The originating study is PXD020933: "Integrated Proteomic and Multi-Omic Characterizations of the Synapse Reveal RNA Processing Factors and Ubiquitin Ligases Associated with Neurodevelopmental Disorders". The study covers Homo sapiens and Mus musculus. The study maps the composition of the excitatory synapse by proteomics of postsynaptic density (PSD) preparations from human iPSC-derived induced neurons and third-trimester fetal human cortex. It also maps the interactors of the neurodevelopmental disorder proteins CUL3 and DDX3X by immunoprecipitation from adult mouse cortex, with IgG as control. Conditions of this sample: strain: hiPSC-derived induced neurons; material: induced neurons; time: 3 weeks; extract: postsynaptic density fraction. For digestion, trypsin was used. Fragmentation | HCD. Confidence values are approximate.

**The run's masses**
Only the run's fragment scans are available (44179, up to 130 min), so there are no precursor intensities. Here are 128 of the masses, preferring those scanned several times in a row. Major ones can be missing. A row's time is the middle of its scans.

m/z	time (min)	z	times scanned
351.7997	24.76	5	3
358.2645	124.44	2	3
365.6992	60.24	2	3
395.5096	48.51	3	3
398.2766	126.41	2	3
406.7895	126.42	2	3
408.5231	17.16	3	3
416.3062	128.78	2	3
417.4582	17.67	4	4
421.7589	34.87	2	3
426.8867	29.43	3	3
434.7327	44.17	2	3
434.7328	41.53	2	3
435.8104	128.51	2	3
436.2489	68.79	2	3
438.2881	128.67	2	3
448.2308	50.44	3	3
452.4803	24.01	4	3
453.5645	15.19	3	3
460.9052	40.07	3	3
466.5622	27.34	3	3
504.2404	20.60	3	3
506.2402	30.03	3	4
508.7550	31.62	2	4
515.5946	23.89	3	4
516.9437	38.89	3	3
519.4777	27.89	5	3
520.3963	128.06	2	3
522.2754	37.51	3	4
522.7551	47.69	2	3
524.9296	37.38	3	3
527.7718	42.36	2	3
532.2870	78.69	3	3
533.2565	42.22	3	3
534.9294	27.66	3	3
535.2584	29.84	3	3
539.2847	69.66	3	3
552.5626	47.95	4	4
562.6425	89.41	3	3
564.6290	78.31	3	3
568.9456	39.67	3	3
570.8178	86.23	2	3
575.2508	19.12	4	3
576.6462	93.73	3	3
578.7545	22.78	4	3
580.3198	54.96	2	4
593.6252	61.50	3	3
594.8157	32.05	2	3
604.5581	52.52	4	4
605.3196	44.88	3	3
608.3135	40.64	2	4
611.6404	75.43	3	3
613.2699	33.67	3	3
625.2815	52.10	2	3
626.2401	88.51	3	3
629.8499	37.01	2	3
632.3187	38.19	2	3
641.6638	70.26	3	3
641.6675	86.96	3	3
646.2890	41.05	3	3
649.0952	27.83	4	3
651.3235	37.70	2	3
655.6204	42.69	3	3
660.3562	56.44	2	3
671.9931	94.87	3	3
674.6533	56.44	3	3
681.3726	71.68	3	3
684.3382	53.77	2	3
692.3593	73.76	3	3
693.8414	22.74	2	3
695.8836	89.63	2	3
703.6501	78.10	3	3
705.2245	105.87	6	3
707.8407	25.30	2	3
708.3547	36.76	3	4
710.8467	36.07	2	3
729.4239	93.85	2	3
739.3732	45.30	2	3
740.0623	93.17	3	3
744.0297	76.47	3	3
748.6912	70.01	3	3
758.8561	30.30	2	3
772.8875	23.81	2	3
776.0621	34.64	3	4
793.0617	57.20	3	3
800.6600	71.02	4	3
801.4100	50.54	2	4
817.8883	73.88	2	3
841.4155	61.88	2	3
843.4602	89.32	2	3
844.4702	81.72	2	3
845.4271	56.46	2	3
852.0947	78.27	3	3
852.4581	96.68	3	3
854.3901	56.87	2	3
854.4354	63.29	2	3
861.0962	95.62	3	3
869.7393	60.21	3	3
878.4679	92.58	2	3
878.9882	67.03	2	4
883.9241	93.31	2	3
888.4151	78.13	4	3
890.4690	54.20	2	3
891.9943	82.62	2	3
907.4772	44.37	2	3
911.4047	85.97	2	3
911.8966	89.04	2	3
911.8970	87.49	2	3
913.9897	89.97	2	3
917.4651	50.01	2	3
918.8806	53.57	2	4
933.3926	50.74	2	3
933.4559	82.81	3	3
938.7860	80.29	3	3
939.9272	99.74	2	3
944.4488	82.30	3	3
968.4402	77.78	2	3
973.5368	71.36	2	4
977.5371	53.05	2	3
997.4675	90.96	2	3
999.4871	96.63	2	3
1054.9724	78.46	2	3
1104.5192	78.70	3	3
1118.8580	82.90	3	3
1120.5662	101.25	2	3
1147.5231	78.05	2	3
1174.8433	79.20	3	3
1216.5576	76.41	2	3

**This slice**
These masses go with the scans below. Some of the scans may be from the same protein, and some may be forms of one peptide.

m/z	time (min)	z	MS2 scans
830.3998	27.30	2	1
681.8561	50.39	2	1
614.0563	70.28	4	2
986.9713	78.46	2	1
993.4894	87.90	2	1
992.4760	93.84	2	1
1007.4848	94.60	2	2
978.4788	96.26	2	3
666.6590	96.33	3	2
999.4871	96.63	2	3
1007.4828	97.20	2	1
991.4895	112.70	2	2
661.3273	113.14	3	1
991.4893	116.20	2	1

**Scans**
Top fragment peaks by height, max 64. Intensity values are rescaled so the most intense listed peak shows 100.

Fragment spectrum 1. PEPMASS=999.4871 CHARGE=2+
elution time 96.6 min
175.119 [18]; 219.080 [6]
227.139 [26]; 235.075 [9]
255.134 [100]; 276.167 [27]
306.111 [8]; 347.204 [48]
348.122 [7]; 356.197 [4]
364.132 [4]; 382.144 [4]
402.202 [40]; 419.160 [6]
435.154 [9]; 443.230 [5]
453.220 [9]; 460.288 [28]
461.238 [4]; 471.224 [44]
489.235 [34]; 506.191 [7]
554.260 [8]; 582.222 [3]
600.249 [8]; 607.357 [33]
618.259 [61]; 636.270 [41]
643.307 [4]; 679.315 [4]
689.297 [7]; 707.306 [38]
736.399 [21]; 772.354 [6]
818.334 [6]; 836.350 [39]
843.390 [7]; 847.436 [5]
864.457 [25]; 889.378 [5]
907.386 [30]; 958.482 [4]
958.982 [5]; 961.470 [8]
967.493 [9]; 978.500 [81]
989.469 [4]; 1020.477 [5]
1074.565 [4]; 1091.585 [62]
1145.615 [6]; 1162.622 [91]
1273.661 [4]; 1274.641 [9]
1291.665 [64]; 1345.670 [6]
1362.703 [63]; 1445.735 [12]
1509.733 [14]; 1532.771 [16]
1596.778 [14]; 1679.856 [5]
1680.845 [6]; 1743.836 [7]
Ion assignments: [(175.119, "y1"), (276.167, "y2"), (347.204, "y3"), (460.288, "y4"), (607.357, "y5"), (736.399, "y6"), (864.457, "y7"), (978.500, "y8"), (1091.585, "y9"), (1162.622, "y10"), (1291.665, "y11"), (1362.703, "y12"), (1509.733, "y13"), (1596.778, "y14"), (1743.836, "y15"), (255.134, "b2"), (402.202, "b3"), (489.235, "b4"), (636.270, "b5"), (707.306, "b6"), (836.350, "b7"), (907.386, "b8"), (1020.477, "b9"), (847.436, "y7-NH3"), (961.470, "y8-NH3"), (1074.565, "y9-NH3"), (1273.661, "y11-H2O"), (1274.641, "y11-NH3"), (1345.670, "y12-NH3"), (1445.735, "y13-CH4SO"), (1532.771, "y14-CH4SO"), (471.224, "b4-H2O"), (618.259, "b5-H2O"), (643.307, "b6-CH4SO"), (689.297, "b6-H2O"), (772.354, "b7-CH4SO"), (818.334, "b7-H2O"), (843.390, "b8-CH4SO"), (889.378, "b8-H2O"), (227.139, "a2"), (461.238, "a4"), (679.315, "a6"), (967.493, "precursor-CH4SO(2+)"), (219.080, "M(+15.99)A internal"), (235.075, "SM(+15.99) internal"), (306.111, "SM(+15.99)A internal"), (348.122, "M(+15.99)AE internal"), (364.132, "FSM(+15.99)-H2O internal"), (382.144, "FSM(+15.99) internal"), (419.160, "M(+15.99)AEA internal"), (435.154, "SM(+15.99)AE internal")]
Sequences that fit:
  (+26.02)-LDFSM(+15.99)AEALNQEFLATR (confidence 0.90)
Protein: Peripherin (PRPH, P41219)

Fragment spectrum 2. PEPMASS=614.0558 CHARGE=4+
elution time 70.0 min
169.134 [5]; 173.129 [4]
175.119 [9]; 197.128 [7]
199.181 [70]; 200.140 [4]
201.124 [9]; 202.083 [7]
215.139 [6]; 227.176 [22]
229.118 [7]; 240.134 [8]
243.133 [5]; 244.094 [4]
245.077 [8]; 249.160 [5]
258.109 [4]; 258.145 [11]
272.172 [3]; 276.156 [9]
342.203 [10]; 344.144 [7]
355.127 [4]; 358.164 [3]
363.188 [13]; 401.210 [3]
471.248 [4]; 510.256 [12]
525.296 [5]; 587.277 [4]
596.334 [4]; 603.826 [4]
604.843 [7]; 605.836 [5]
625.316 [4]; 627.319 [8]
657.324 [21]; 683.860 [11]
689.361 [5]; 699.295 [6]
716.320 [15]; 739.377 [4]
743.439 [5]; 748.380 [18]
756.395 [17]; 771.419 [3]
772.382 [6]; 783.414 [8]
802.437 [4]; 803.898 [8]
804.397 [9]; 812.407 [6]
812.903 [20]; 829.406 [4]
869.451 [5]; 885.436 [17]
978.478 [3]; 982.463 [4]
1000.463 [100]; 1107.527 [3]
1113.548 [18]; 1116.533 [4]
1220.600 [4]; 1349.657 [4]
Ion assignments: [(276.156, "y2"), (627.319, "y10(2+)"), (683.860, "y11(2+)"), (748.380, "y12(2+)"), (812.903, "y13(2+)"), (869.451, "y14(2+)"), (202.083, "b2"), (587.277, "b5"), (716.320, "b6"), (829.406, "b7"), (258.145, "y2-H2O"), (739.377, "y12-H2O(2+)"), (803.898, "y13-H2O(2+)"), (804.397, "y13-NH3(2+)"), (699.295, "b6-NH3")]
Sequences that fit:
  SNEKQELQ(+0.98)ELNDRFANFIEK (confidence 0.85)
  SNEKQELQELNDRFANFIEK picked at isotope +1 (confidence 0.05)
The 1 Da shift has two readings: isotope or deamidation.
Protein: Peripherin (PRPH, P41219)

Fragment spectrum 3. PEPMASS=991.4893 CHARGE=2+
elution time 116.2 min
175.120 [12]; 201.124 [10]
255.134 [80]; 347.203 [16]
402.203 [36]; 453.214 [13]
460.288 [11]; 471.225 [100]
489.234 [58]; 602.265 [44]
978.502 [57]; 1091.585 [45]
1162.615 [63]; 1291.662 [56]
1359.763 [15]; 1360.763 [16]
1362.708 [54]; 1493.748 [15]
Compared with scan 1, this peptide measures about 16.00 Da lighter. The peaks in common include that scan's y1, y3, y4, y8, y9, y10, y11 and y12. Moved by the same mass: that scan's y13 to 1493.748.
Ion assignments: [(175.120, "y1"), (347.203, "y3"), (460.288, "y4"), (978.502, "y8"), (1091.585, "y9"), (1162.615, "y10"), (1291.662, "y11"), (1362.708, "y12"), (1493.748, "y13"), (255.134, "b2"), (402.203, "b3"), (489.234, "b4"), (471.225, "b4-H2O"), (602.265, "b5-H2O")]
Sequences that fit:
  (+26.02)-LDFSMAEALNQEFLATR (confidence 0.90)
Protein: Peripherin (PRPH, P41219)

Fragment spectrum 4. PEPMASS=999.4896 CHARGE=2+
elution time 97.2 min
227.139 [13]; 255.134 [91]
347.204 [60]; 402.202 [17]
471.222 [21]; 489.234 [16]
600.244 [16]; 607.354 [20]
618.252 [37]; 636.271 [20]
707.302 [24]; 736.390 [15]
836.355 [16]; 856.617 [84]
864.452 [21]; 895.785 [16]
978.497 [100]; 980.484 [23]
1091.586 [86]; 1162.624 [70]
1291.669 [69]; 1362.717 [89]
Same precursor as scan 1. The peaks in common include scan 1's y5, y6, y7, y8, y9, y10, y11 and y12.
Ion assignments: [(347.204, "y3"), (607.354, "y5"), (736.390, "y6"), (864.452, "y7"), (978.497, "y8"), (1091.586, "y9"), (1162.624, "y10"), (1291.669, "y11"), (1362.717, "y12"), (255.134, "b2"), (402.202, "b3"), (489.234, "b4"), (636.271, "b5"), (707.302, "b6"), (836.355, "b7"), (471.222, "b4-H2O"), (618.252, "b5-H2O"), (227.139, "a2")]
Sequences that fit:
  (+26.02)-LDFSM(+15.99)AEALNQEFLATR (confidence 0.90)
Protein: Peripherin (PRPH, P41219)

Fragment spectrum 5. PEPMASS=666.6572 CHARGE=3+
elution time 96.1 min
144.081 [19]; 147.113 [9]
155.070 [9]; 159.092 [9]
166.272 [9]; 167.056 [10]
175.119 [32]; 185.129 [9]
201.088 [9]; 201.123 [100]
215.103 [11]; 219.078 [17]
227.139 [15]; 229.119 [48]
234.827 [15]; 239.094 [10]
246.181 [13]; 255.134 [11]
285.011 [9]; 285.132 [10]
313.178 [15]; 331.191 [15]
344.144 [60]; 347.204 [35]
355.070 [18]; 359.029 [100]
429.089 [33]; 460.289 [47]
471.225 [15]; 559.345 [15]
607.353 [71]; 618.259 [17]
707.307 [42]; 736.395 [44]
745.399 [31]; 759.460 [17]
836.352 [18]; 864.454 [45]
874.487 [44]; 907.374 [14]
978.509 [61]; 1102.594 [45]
The same neutral mass as scan 1, at another charge. The peaks in common include that scan's b8, y1, y3, y4, y5, y6, y7 and y8.
Ion assignments: [(175.119, "y1"), (347.204, "y3"), (460.289, "y4"), (607.353, "y5"), (736.395, "y6"), (864.454, "y7"), (978.509, "y8"), (255.134, "b2"), (707.307, "b6"), (836.352, "b7"), (907.374, "b8"), (471.225, "b4-H2O"), (618.259, "b5-H2O"), (227.139, "a2")]
Sequences that fit:
  (+26.02)-LDFSM(+15.99)AEALNQEFLATR (confidence 0.75)
Protein: Peripherin (PRPH, P41219), if the peptide is right

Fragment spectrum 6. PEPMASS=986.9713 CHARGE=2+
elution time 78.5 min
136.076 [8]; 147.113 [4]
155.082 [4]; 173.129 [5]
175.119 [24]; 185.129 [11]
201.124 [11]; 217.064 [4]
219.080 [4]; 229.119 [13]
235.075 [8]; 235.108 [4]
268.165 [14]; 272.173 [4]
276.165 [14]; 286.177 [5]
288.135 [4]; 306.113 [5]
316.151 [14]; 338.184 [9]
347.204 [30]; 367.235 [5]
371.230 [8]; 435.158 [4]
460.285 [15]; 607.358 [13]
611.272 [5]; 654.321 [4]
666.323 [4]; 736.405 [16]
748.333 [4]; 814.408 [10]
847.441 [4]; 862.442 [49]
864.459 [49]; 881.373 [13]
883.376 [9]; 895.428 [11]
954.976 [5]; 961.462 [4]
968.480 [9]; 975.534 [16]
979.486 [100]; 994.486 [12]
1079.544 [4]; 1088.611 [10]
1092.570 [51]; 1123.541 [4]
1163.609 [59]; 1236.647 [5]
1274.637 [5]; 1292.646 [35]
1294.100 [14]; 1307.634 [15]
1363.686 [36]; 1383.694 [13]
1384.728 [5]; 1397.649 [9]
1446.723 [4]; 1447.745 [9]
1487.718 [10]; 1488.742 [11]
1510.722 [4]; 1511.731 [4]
Relative to scan 1, this peptide measures about 25.03 Da lighter. The peaks in common include scan 1's y1, y2, y3, y4, y5, y6 and y7.
Ion assignments: [(175.119, "y1"), (276.165, "y2"), (347.204, "y3"), (460.285, "y4"), (607.358, "y5"), (736.405, "y6"), (864.459, "y7"), (979.486, "y8"), (1092.570, "y9"), (1163.609, "y10"), (1292.646, "y11"), (1363.686, "y12"), (1510.722, "y13"), (229.119, "b2"), (881.373, "b8"), (1274.637, "y11-H2O"), (1446.723, "y13-CH4SO"), (201.124, "a2"), (954.976, "precursor-CH4SO(2+)"), (185.129, "AL internal"), (217.064, "SM(+15.99)-H2O internal"), (219.080, "M(+15.99)A internal"), (235.075, "SM(+15.99) internal"), (235.108, "FS internal"), (268.165, "LAT-H2O internal"), (286.177, "LAT internal"), (306.113, "SM(+15.99)A internal"), (435.158, "SM(+15.99)AE internal"), (1511.731, "y13 M+1")]
Sequences that fit:
  LDFSM(+15.99)AEALN(+0.98)QEFLATR (confidence 0.98)
Protein: Peripherin (PRPH, P41219)

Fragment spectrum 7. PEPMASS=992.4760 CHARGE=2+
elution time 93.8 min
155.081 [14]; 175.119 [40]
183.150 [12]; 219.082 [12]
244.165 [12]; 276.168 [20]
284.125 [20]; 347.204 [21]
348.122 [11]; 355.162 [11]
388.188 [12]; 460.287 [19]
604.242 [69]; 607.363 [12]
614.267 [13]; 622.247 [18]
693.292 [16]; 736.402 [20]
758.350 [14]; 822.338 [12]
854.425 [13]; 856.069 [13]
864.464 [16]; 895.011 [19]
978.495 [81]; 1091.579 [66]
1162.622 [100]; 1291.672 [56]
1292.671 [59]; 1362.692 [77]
Relative to scan 3, this peptide measures about 1.97 Da heavier. The peaks in common include scan 3's y1, y3, y4, y8, y9, y10, y11 and y12.
Ion assignments: [(175.119, "y1"), (276.168, "y2"), (347.204, "y3"), (460.287, "y4"), (607.363, "y5"), (736.402, "y6"), (864.464, "y7"), (978.495, "y8"), (1091.579, "y9"), (1162.622, "y10"), (1291.672, "y11"), (1362.692, "y12"), (622.247, "b5"), (693.292, "b6"), (822.338, "b7"), (604.242, "b5-H2O"), (219.082, "SM internal"), (1292.671, "y11 M+1")]
Sequences that fit:
  (+27.99)-LDFSMAEALNQEFLATR (confidence 0.80)
  LDFS(+27.99)MAEALNQEFLATR (confidence 0.05)
The fragments leave the site open.
Protein: Peripherin (PRPH, P41219)

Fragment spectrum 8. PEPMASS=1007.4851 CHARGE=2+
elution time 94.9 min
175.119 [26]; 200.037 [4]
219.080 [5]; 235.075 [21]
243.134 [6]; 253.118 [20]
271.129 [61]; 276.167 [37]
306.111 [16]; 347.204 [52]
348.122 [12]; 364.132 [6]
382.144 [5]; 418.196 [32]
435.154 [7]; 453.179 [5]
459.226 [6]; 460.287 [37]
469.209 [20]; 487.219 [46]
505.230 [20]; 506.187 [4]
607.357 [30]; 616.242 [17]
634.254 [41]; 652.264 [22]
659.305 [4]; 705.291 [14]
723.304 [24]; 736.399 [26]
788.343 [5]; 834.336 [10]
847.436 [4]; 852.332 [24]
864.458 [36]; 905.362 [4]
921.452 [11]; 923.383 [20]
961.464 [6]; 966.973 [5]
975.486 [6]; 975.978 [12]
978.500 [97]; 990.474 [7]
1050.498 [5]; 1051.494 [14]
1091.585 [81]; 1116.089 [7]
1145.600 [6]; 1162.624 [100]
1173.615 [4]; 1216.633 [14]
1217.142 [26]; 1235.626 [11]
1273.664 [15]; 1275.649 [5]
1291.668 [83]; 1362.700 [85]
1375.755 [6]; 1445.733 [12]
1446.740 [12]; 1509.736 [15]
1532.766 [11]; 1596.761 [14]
Relative to scan 4, this peptide measures about 15.99 Da heavier. Shared peaks include scan 4's y5, y6, y7, y8, y9, y10, y11 and y12. Shifted by that mass: scan 4's b2 to 271.129, b3 to 418.196, b4 to 505.230, b5 to 652.264, b6 to 723.304.
Ion assignments: [(175.119, "y1"), (276.167, "y2"), (347.204, "y3"), (460.287, "y4"), (607.357, "y5"), (736.399, "y6"), (864.458, "y7"), (978.500, "y8"), (1091.585, "y9"), (1162.624, "y10"), (1291.668, "y11"), (1362.700, "y12"), (1509.736, "y13"), (1596.761, "y14"), (271.129, "b2"), (418.196, "b3"), (505.230, "b4"), (652.264, "b5"), (723.304, "b6"), (923.383, "b8"), (847.436, "y7-NH3"), (1145.600, "y10-NH3"), (1273.664, "y11-H2O"), (1445.733, "y13-CH4SO"), (1532.766, "y14-CH4SO"), (253.118, "b2-H2O"), (487.219, "b4-H2O"), (634.254, "b5-H2O"), (659.305, "b6-CH4SO"), (705.291, "b6-H2O"), (788.343, "b7-CH4SO"), (834.336, "b7-H2O"), (243.134, "a2"), (975.486, "precursor-CH4SO(2+)"), (219.080, "M(+15.99)A internal"), (235.075, "SM(+15.99) internal"), (306.111, "SM(+15.99)A internal"), (348.122, "M(+15.99)AE internal"), (364.132, "FSM(+15.99)-H2O internal"), (382.144, "FSM(+15.99) internal"), (435.154, "SM(+15.99)AE internal"), (453.179, "FSM(+15.99)A internal"), (1446.740, "y13-CH4SO M+1")]
Sequences that fit:
  (+42.01)-LDFSM(+15.99)AEALNQEFLATR (confidence 0.85)
Protein: Peripherin (PRPH, P41219)

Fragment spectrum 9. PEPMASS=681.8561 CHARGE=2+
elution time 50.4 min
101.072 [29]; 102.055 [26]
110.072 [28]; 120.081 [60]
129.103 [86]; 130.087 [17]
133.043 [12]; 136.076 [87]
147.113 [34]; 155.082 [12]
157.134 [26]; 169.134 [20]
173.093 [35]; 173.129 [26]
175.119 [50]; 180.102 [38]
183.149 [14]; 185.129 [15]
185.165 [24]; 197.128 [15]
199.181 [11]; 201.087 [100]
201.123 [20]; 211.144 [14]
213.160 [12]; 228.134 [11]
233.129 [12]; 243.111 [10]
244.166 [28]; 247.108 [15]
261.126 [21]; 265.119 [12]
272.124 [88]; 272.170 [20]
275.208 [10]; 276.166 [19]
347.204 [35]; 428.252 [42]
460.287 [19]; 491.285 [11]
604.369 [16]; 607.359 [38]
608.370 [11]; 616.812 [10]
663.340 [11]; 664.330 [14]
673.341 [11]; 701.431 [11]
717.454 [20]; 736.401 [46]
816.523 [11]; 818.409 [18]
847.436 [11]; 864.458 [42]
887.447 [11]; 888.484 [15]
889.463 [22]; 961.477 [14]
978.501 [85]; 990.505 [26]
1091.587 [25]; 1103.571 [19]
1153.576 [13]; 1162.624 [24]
Relative to scan 3, this peptide measures about 619.27 Da lighter. Recurring here: that scan's y1, y3, y4, y8, y9 and y10.
Ion assignments: [(175.119, "y1"), (276.166, "y2"), (347.204, "y3"), (460.287, "y4"), (607.359, "y5"), (736.401, "y6"), (864.458, "y7"), (978.501, "y8"), (1091.587, "y9"), (1162.624, "y10"), (201.087, "b2"), (272.124, "b3"), (847.436, "y7-NH3"), (961.477, "y8-NH3"), (173.093, "a2"), (673.341, "precursor-NH3(2+)"), (157.134, "AL-CO internal"), (185.129, "AL internal"), (228.134, "LN internal"), (243.111, "NQ internal"), (101.072, "immonium Q"), (102.055, "immonium E"), (120.081, "immonium F")]
Sequences that fit:
  AEALNQEFLATR (confidence 0.99)
Protein: Peripherin (PRPH, P41219)

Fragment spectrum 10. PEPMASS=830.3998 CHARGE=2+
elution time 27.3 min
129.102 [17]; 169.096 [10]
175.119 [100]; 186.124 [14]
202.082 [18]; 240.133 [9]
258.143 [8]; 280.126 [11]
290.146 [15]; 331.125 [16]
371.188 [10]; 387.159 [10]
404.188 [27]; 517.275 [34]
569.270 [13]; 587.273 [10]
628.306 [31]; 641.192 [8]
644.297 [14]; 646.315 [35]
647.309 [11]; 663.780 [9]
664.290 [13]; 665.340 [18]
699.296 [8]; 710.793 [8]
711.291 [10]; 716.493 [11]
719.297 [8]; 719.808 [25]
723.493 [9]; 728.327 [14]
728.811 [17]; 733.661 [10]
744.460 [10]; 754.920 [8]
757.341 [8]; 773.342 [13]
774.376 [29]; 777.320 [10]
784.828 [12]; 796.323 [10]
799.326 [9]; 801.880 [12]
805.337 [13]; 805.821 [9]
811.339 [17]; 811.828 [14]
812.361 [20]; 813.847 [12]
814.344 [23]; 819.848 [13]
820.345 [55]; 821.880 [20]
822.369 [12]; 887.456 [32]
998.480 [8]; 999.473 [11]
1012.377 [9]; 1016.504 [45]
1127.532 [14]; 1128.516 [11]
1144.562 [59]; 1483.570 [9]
Ion assignments: [(175.119, "y1"), (290.146, "y2"), (404.188, "y3"), (517.275, "y4"), (646.315, "y5"), (774.376, "y6"), (887.456, "y7"), (1016.504, "y8"), (1144.562, "y9"), (665.340, "y10(2+)"), (202.082, "b2"), (331.125, "b3"), (644.297, "b5"), (773.342, "b6"), (387.159, "y3-NH3"), (628.306, "y5-H2O"), (757.341, "y6-NH3"), (998.480, "y8-H2O"), (999.473, "y8-NH3"), (1127.532, "y9-NH3"), (821.880, "precursor-NH3(2+)")]
Sequences that fit:
  SNEK(+57.02)QELQELNDR (confidence 0.75)
Protein: Peripherin (PRPH, P41219), if the peptide is right

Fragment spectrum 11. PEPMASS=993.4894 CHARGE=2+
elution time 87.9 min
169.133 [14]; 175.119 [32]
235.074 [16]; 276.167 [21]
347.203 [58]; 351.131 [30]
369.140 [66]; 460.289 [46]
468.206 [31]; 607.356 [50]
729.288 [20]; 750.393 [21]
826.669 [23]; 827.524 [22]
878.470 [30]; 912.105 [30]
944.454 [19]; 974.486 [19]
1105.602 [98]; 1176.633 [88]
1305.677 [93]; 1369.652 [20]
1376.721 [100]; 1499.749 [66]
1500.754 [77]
Relative to scan 1, this peptide measures about 12.00 Da lighter. The peaks in common include that scan's y1, y2, y3, y4 and y5.
Ion assignments: [(175.119, "y1"), (276.167, "y2"), (347.203, "y3"), (460.289, "y4"), (607.356, "y5"), (878.470, "y7"), (1105.602, "y9"), (1176.633, "y10"), (1305.677, "y11"), (1376.721, "y12"), (235.074, "SM(+15.99) internal")]
Sequences that fit:
  LDFSM(+15.99)AEALNQE(+14.02)FLATR (confidence 0.85)
Protein: Peripherin (PRPH, P41219)

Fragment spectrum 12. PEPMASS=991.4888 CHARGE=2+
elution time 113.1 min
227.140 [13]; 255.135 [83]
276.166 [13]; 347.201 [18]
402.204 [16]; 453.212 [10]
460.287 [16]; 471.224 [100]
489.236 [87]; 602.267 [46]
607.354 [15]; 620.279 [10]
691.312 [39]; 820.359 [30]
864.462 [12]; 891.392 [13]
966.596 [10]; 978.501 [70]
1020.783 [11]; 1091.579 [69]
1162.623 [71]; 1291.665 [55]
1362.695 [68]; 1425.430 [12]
Same precursor as scan 3, but 3 min earlier. Shared peaks include that scan's b4, y3, y4, y8, y9, y10, y11 and y12.
Ion assignments: [(276.166, "y2"), (347.201, "y3"), (460.287, "y4"), (607.354, "y5"), (864.462, "y7"), (978.501, "y8"), (1091.579, "y9"), (1162.623, "y10"), (1291.665, "y11"), (1362.695, "y12"), (255.135, "b2"), (402.204, "b3"), (489.236, "b4"), (620.279, "b5"), (691.312, "b6"), (820.359, "b7"), (891.392, "b8"), (471.224, "b4-H2O"), (602.267, "b5-H2O"), (227.140, "a2")]
Sequences that fit:
  (+26.02)-LDFSMAEALNQEFLATR (confidence 0.90)
Protein: Peripherin (PRPH, P41219)

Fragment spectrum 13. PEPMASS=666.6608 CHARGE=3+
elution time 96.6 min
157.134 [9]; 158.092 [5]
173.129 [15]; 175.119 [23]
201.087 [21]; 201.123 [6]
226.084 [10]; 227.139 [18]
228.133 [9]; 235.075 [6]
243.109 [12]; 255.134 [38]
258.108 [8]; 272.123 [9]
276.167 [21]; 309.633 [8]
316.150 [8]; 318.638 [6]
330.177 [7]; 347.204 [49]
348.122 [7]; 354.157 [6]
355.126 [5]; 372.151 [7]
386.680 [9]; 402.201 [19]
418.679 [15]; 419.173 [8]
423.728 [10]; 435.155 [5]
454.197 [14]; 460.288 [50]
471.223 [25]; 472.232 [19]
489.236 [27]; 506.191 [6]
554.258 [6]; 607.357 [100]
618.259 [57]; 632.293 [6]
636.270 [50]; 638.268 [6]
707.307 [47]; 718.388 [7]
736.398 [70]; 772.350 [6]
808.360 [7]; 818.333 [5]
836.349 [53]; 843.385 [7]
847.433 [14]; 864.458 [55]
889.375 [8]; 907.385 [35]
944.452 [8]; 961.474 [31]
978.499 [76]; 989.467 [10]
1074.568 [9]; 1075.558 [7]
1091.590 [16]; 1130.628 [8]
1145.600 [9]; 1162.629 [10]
The same neutral mass as scan 1, in a different charge state and at about the same time. The peaks in common include that scan's y3, y4, y5, y6, y7, y8, y9 and y10.
Ion assignments: [(175.119, "y1"), (276.167, "y2"), (347.204, "y3"), (460.288, "y4"), (607.357, "y5"), (736.398, "y6"), (864.458, "y7"), (978.499, "y8"), (1091.590, "y9"), (1162.629, "y10"), (255.134, "b2"), (402.201, "b3"), (489.236, "b4"), (636.270, "b5"), (707.307, "b6"), (836.349, "b7"), (907.385, "b8"), (158.092, "y1-NH3"), (330.177, "y3-NH3"), (718.388, "y6-H2O"), (847.433, "y7-NH3"), (423.728, "y7-H2O(2+)"), (961.474, "y8-NH3"), (1074.568, "y9-NH3"), (1145.600, "y10-NH3"), (471.223, "b4-H2O"), (618.259, "b5-H2O"), (772.350, "b7-CH4SO"), (818.333, "b7-H2O"), (843.385, "b8-CH4SO"), (889.375, "b8-H2O"), (227.139, "a2"), (808.360, "a7"), (201.087, "AE internal"), (228.133, "LN internal"), (235.075, "SM(+15.99) internal"), (243.109, "NQ internal"), (258.108, "QE internal"), (272.123, "AEA internal"), (348.122, "M(+15.99)AE internal"), (372.151, "NQE internal"), (435.155, "SM(+15.99)AE internal")]
Sequences that fit:
  (+26.02)-LDFSM(+15.99)AEALNQEFLATR (confidence 0.85)
Protein: Peripherin (PRPH, P41219)

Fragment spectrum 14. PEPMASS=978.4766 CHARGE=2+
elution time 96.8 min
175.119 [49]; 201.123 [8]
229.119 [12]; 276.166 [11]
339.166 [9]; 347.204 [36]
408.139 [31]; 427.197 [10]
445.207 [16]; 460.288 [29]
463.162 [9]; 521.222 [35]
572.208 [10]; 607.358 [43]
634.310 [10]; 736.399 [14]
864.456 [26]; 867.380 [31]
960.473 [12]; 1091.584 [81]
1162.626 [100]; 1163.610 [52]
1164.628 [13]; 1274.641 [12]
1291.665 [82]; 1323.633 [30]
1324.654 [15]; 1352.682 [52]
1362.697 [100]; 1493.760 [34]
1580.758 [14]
Against scan 12, the neutral mass is about 26.02 Da lighter. Shared peaks include that scan's y3, y4, y5, y7, y9, y10, y11 and y12.
Ion assignments: [(175.119, "y1"), (276.166, "y2"), (347.204, "y3"), (460.288, "y4"), (607.358, "y5"), (736.399, "y6"), (864.456, "y7"), (1091.584, "y9"), (1162.626, "y10"), (1291.665, "y11"), (1362.697, "y12"), (1580.758, "y14"), (229.119, "b2"), (1274.641, "y11-NH3"), (445.207, "b4-H2O"), (201.123, "a2")]
Sequences that fit:
  LDFSMAEALNQEFLATR (confidence 0.90)
Protein: Peripherin (PRPH, P41219)

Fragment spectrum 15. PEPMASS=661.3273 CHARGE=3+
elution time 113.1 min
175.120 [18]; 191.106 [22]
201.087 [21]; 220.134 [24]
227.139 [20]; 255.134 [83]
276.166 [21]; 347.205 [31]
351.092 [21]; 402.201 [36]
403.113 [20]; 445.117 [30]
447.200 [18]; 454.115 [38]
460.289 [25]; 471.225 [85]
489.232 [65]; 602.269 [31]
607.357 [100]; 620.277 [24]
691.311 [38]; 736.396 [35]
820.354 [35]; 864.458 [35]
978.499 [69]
Same neutral mass as scan 12, in a different charge state and at about the same time. The peaks in common include that scan's b6, b7, y2, y3, y4, y5, y7 and y8.
Ion assignments: [(175.120, "y1"), (276.166, "y2"), (347.205, "y3"), (460.289, "y4"), (607.357, "y5"), (736.396, "y6"), (864.458, "y7"), (978.499, "y8"), (255.134, "b2"), (402.201, "b3"), (489.232, "b4"), (620.277, "b5"), (691.311, "b6"), (820.354, "b7"), (471.225, "b4-H2O"), (602.269, "b5-H2O"), (227.139, "a2"), (201.087, "AE internal")]
Sequences that fit:
  (+26.02)-LDFSMAEALNQEFLATR (confidence 0.90)
Protein: Peripherin (PRPH, P41219)

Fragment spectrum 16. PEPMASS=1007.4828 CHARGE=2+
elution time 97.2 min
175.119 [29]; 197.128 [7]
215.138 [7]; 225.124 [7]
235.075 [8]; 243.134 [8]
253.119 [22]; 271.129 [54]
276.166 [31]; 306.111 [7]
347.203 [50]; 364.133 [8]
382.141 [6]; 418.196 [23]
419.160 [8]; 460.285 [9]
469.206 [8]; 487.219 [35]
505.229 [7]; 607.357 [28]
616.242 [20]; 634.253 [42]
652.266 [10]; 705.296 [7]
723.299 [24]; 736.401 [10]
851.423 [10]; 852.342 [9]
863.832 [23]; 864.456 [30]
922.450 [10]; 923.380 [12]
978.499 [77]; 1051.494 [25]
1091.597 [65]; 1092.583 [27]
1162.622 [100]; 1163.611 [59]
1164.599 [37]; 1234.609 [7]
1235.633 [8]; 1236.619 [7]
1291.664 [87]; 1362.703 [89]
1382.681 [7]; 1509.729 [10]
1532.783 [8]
Same precursor as scan 8, but 2 min later. Recurring here: that scan's y5, y6, y7, y8, y10, y11, y12 and y13.
Ion assignments: [(175.119, "y1"), (276.166, "y2"), (347.203, "y3"), (460.285, "y4"), (607.357, "y5"), (736.401, "y6"), (864.456, "y7"), (978.499, "y8"), (1162.622, "y10"), (1291.664, "y11"), (1362.703, "y12"), (1509.729, "y13"), (271.129, "b2"), (418.196, "b3"), (505.229, "b4"), (652.266, "b5"), (723.299, "b6"), (852.342, "b7"), (923.380, "b8"), (253.119, "b2-H2O"), (487.219, "b4-H2O"), (634.253, "b5-H2O"), (705.296, "b6-H2O"), (243.134, "a2"), (235.075, "SM(+15.99) internal"), (306.111, "SM(+15.99)A internal"), (364.133, "FSM(+15.99)-H2O internal"), (382.141, "FSM(+15.99) internal"), (419.160, "M(+15.99)AEA internal")]
Sequences that fit:
  (+42.01)-LDFSM(+15.99)AEALNQEFLATR (confidence 0.85)
Protein: Peripherin (PRPH, P41219)

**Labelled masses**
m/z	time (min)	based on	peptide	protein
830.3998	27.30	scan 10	SNEK(+57.02)QELQELNDR (uncertain)	PRPH, if the peptide is right
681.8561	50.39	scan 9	AEALNQEFLATR	PRPH
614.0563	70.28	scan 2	SNEKQELQ(+0.98)ELNDRFANFIEK	PRPH
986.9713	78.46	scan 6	LDFSM(+15.99)AEALN(+0.98)QEFLATR	PRPH
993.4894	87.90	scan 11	LDFSM(+15.99)AEALNQE(+14.02)FLATR	PRPH
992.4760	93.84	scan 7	(+27.99)-LDFSMAEALNQEFLATR (site uncertain)	PRPH
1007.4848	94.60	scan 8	(+42.01)-LDFSM(+15.99)AEALNQEFLATR	PRPH
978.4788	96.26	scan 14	LDFSMAEALNQEFLATR	PRPH
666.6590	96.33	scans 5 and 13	(+26.02)-LDFSM(+15.99)AEALNQEFLATR	PRPH
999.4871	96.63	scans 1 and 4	(+26.02)-LDFSM(+15.99)AEALNQEFLATR	PRPH
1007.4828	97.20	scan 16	(+42.01)-LDFSM(+15.99)AEALNQEFLATR	PRPH
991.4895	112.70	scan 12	(+26.02)-LDFSMAEALNQEFLATR	PRPH
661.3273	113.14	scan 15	(+26.02)-LDFSMAEALNQEFLATR	PRPH
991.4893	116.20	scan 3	(+26.02)-LDFSMAEALNQEFLATR	PRPH

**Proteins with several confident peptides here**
- Scans 1, 2, 3, 4, 6, 7, 8, 9, 11, 12, 13, 14, 15 and 16: 3 peptides of Peripherin (PRPH, P41219). These scans cover residues 78-114 of its 470 residues. Scans 5 and 10 may belong here too.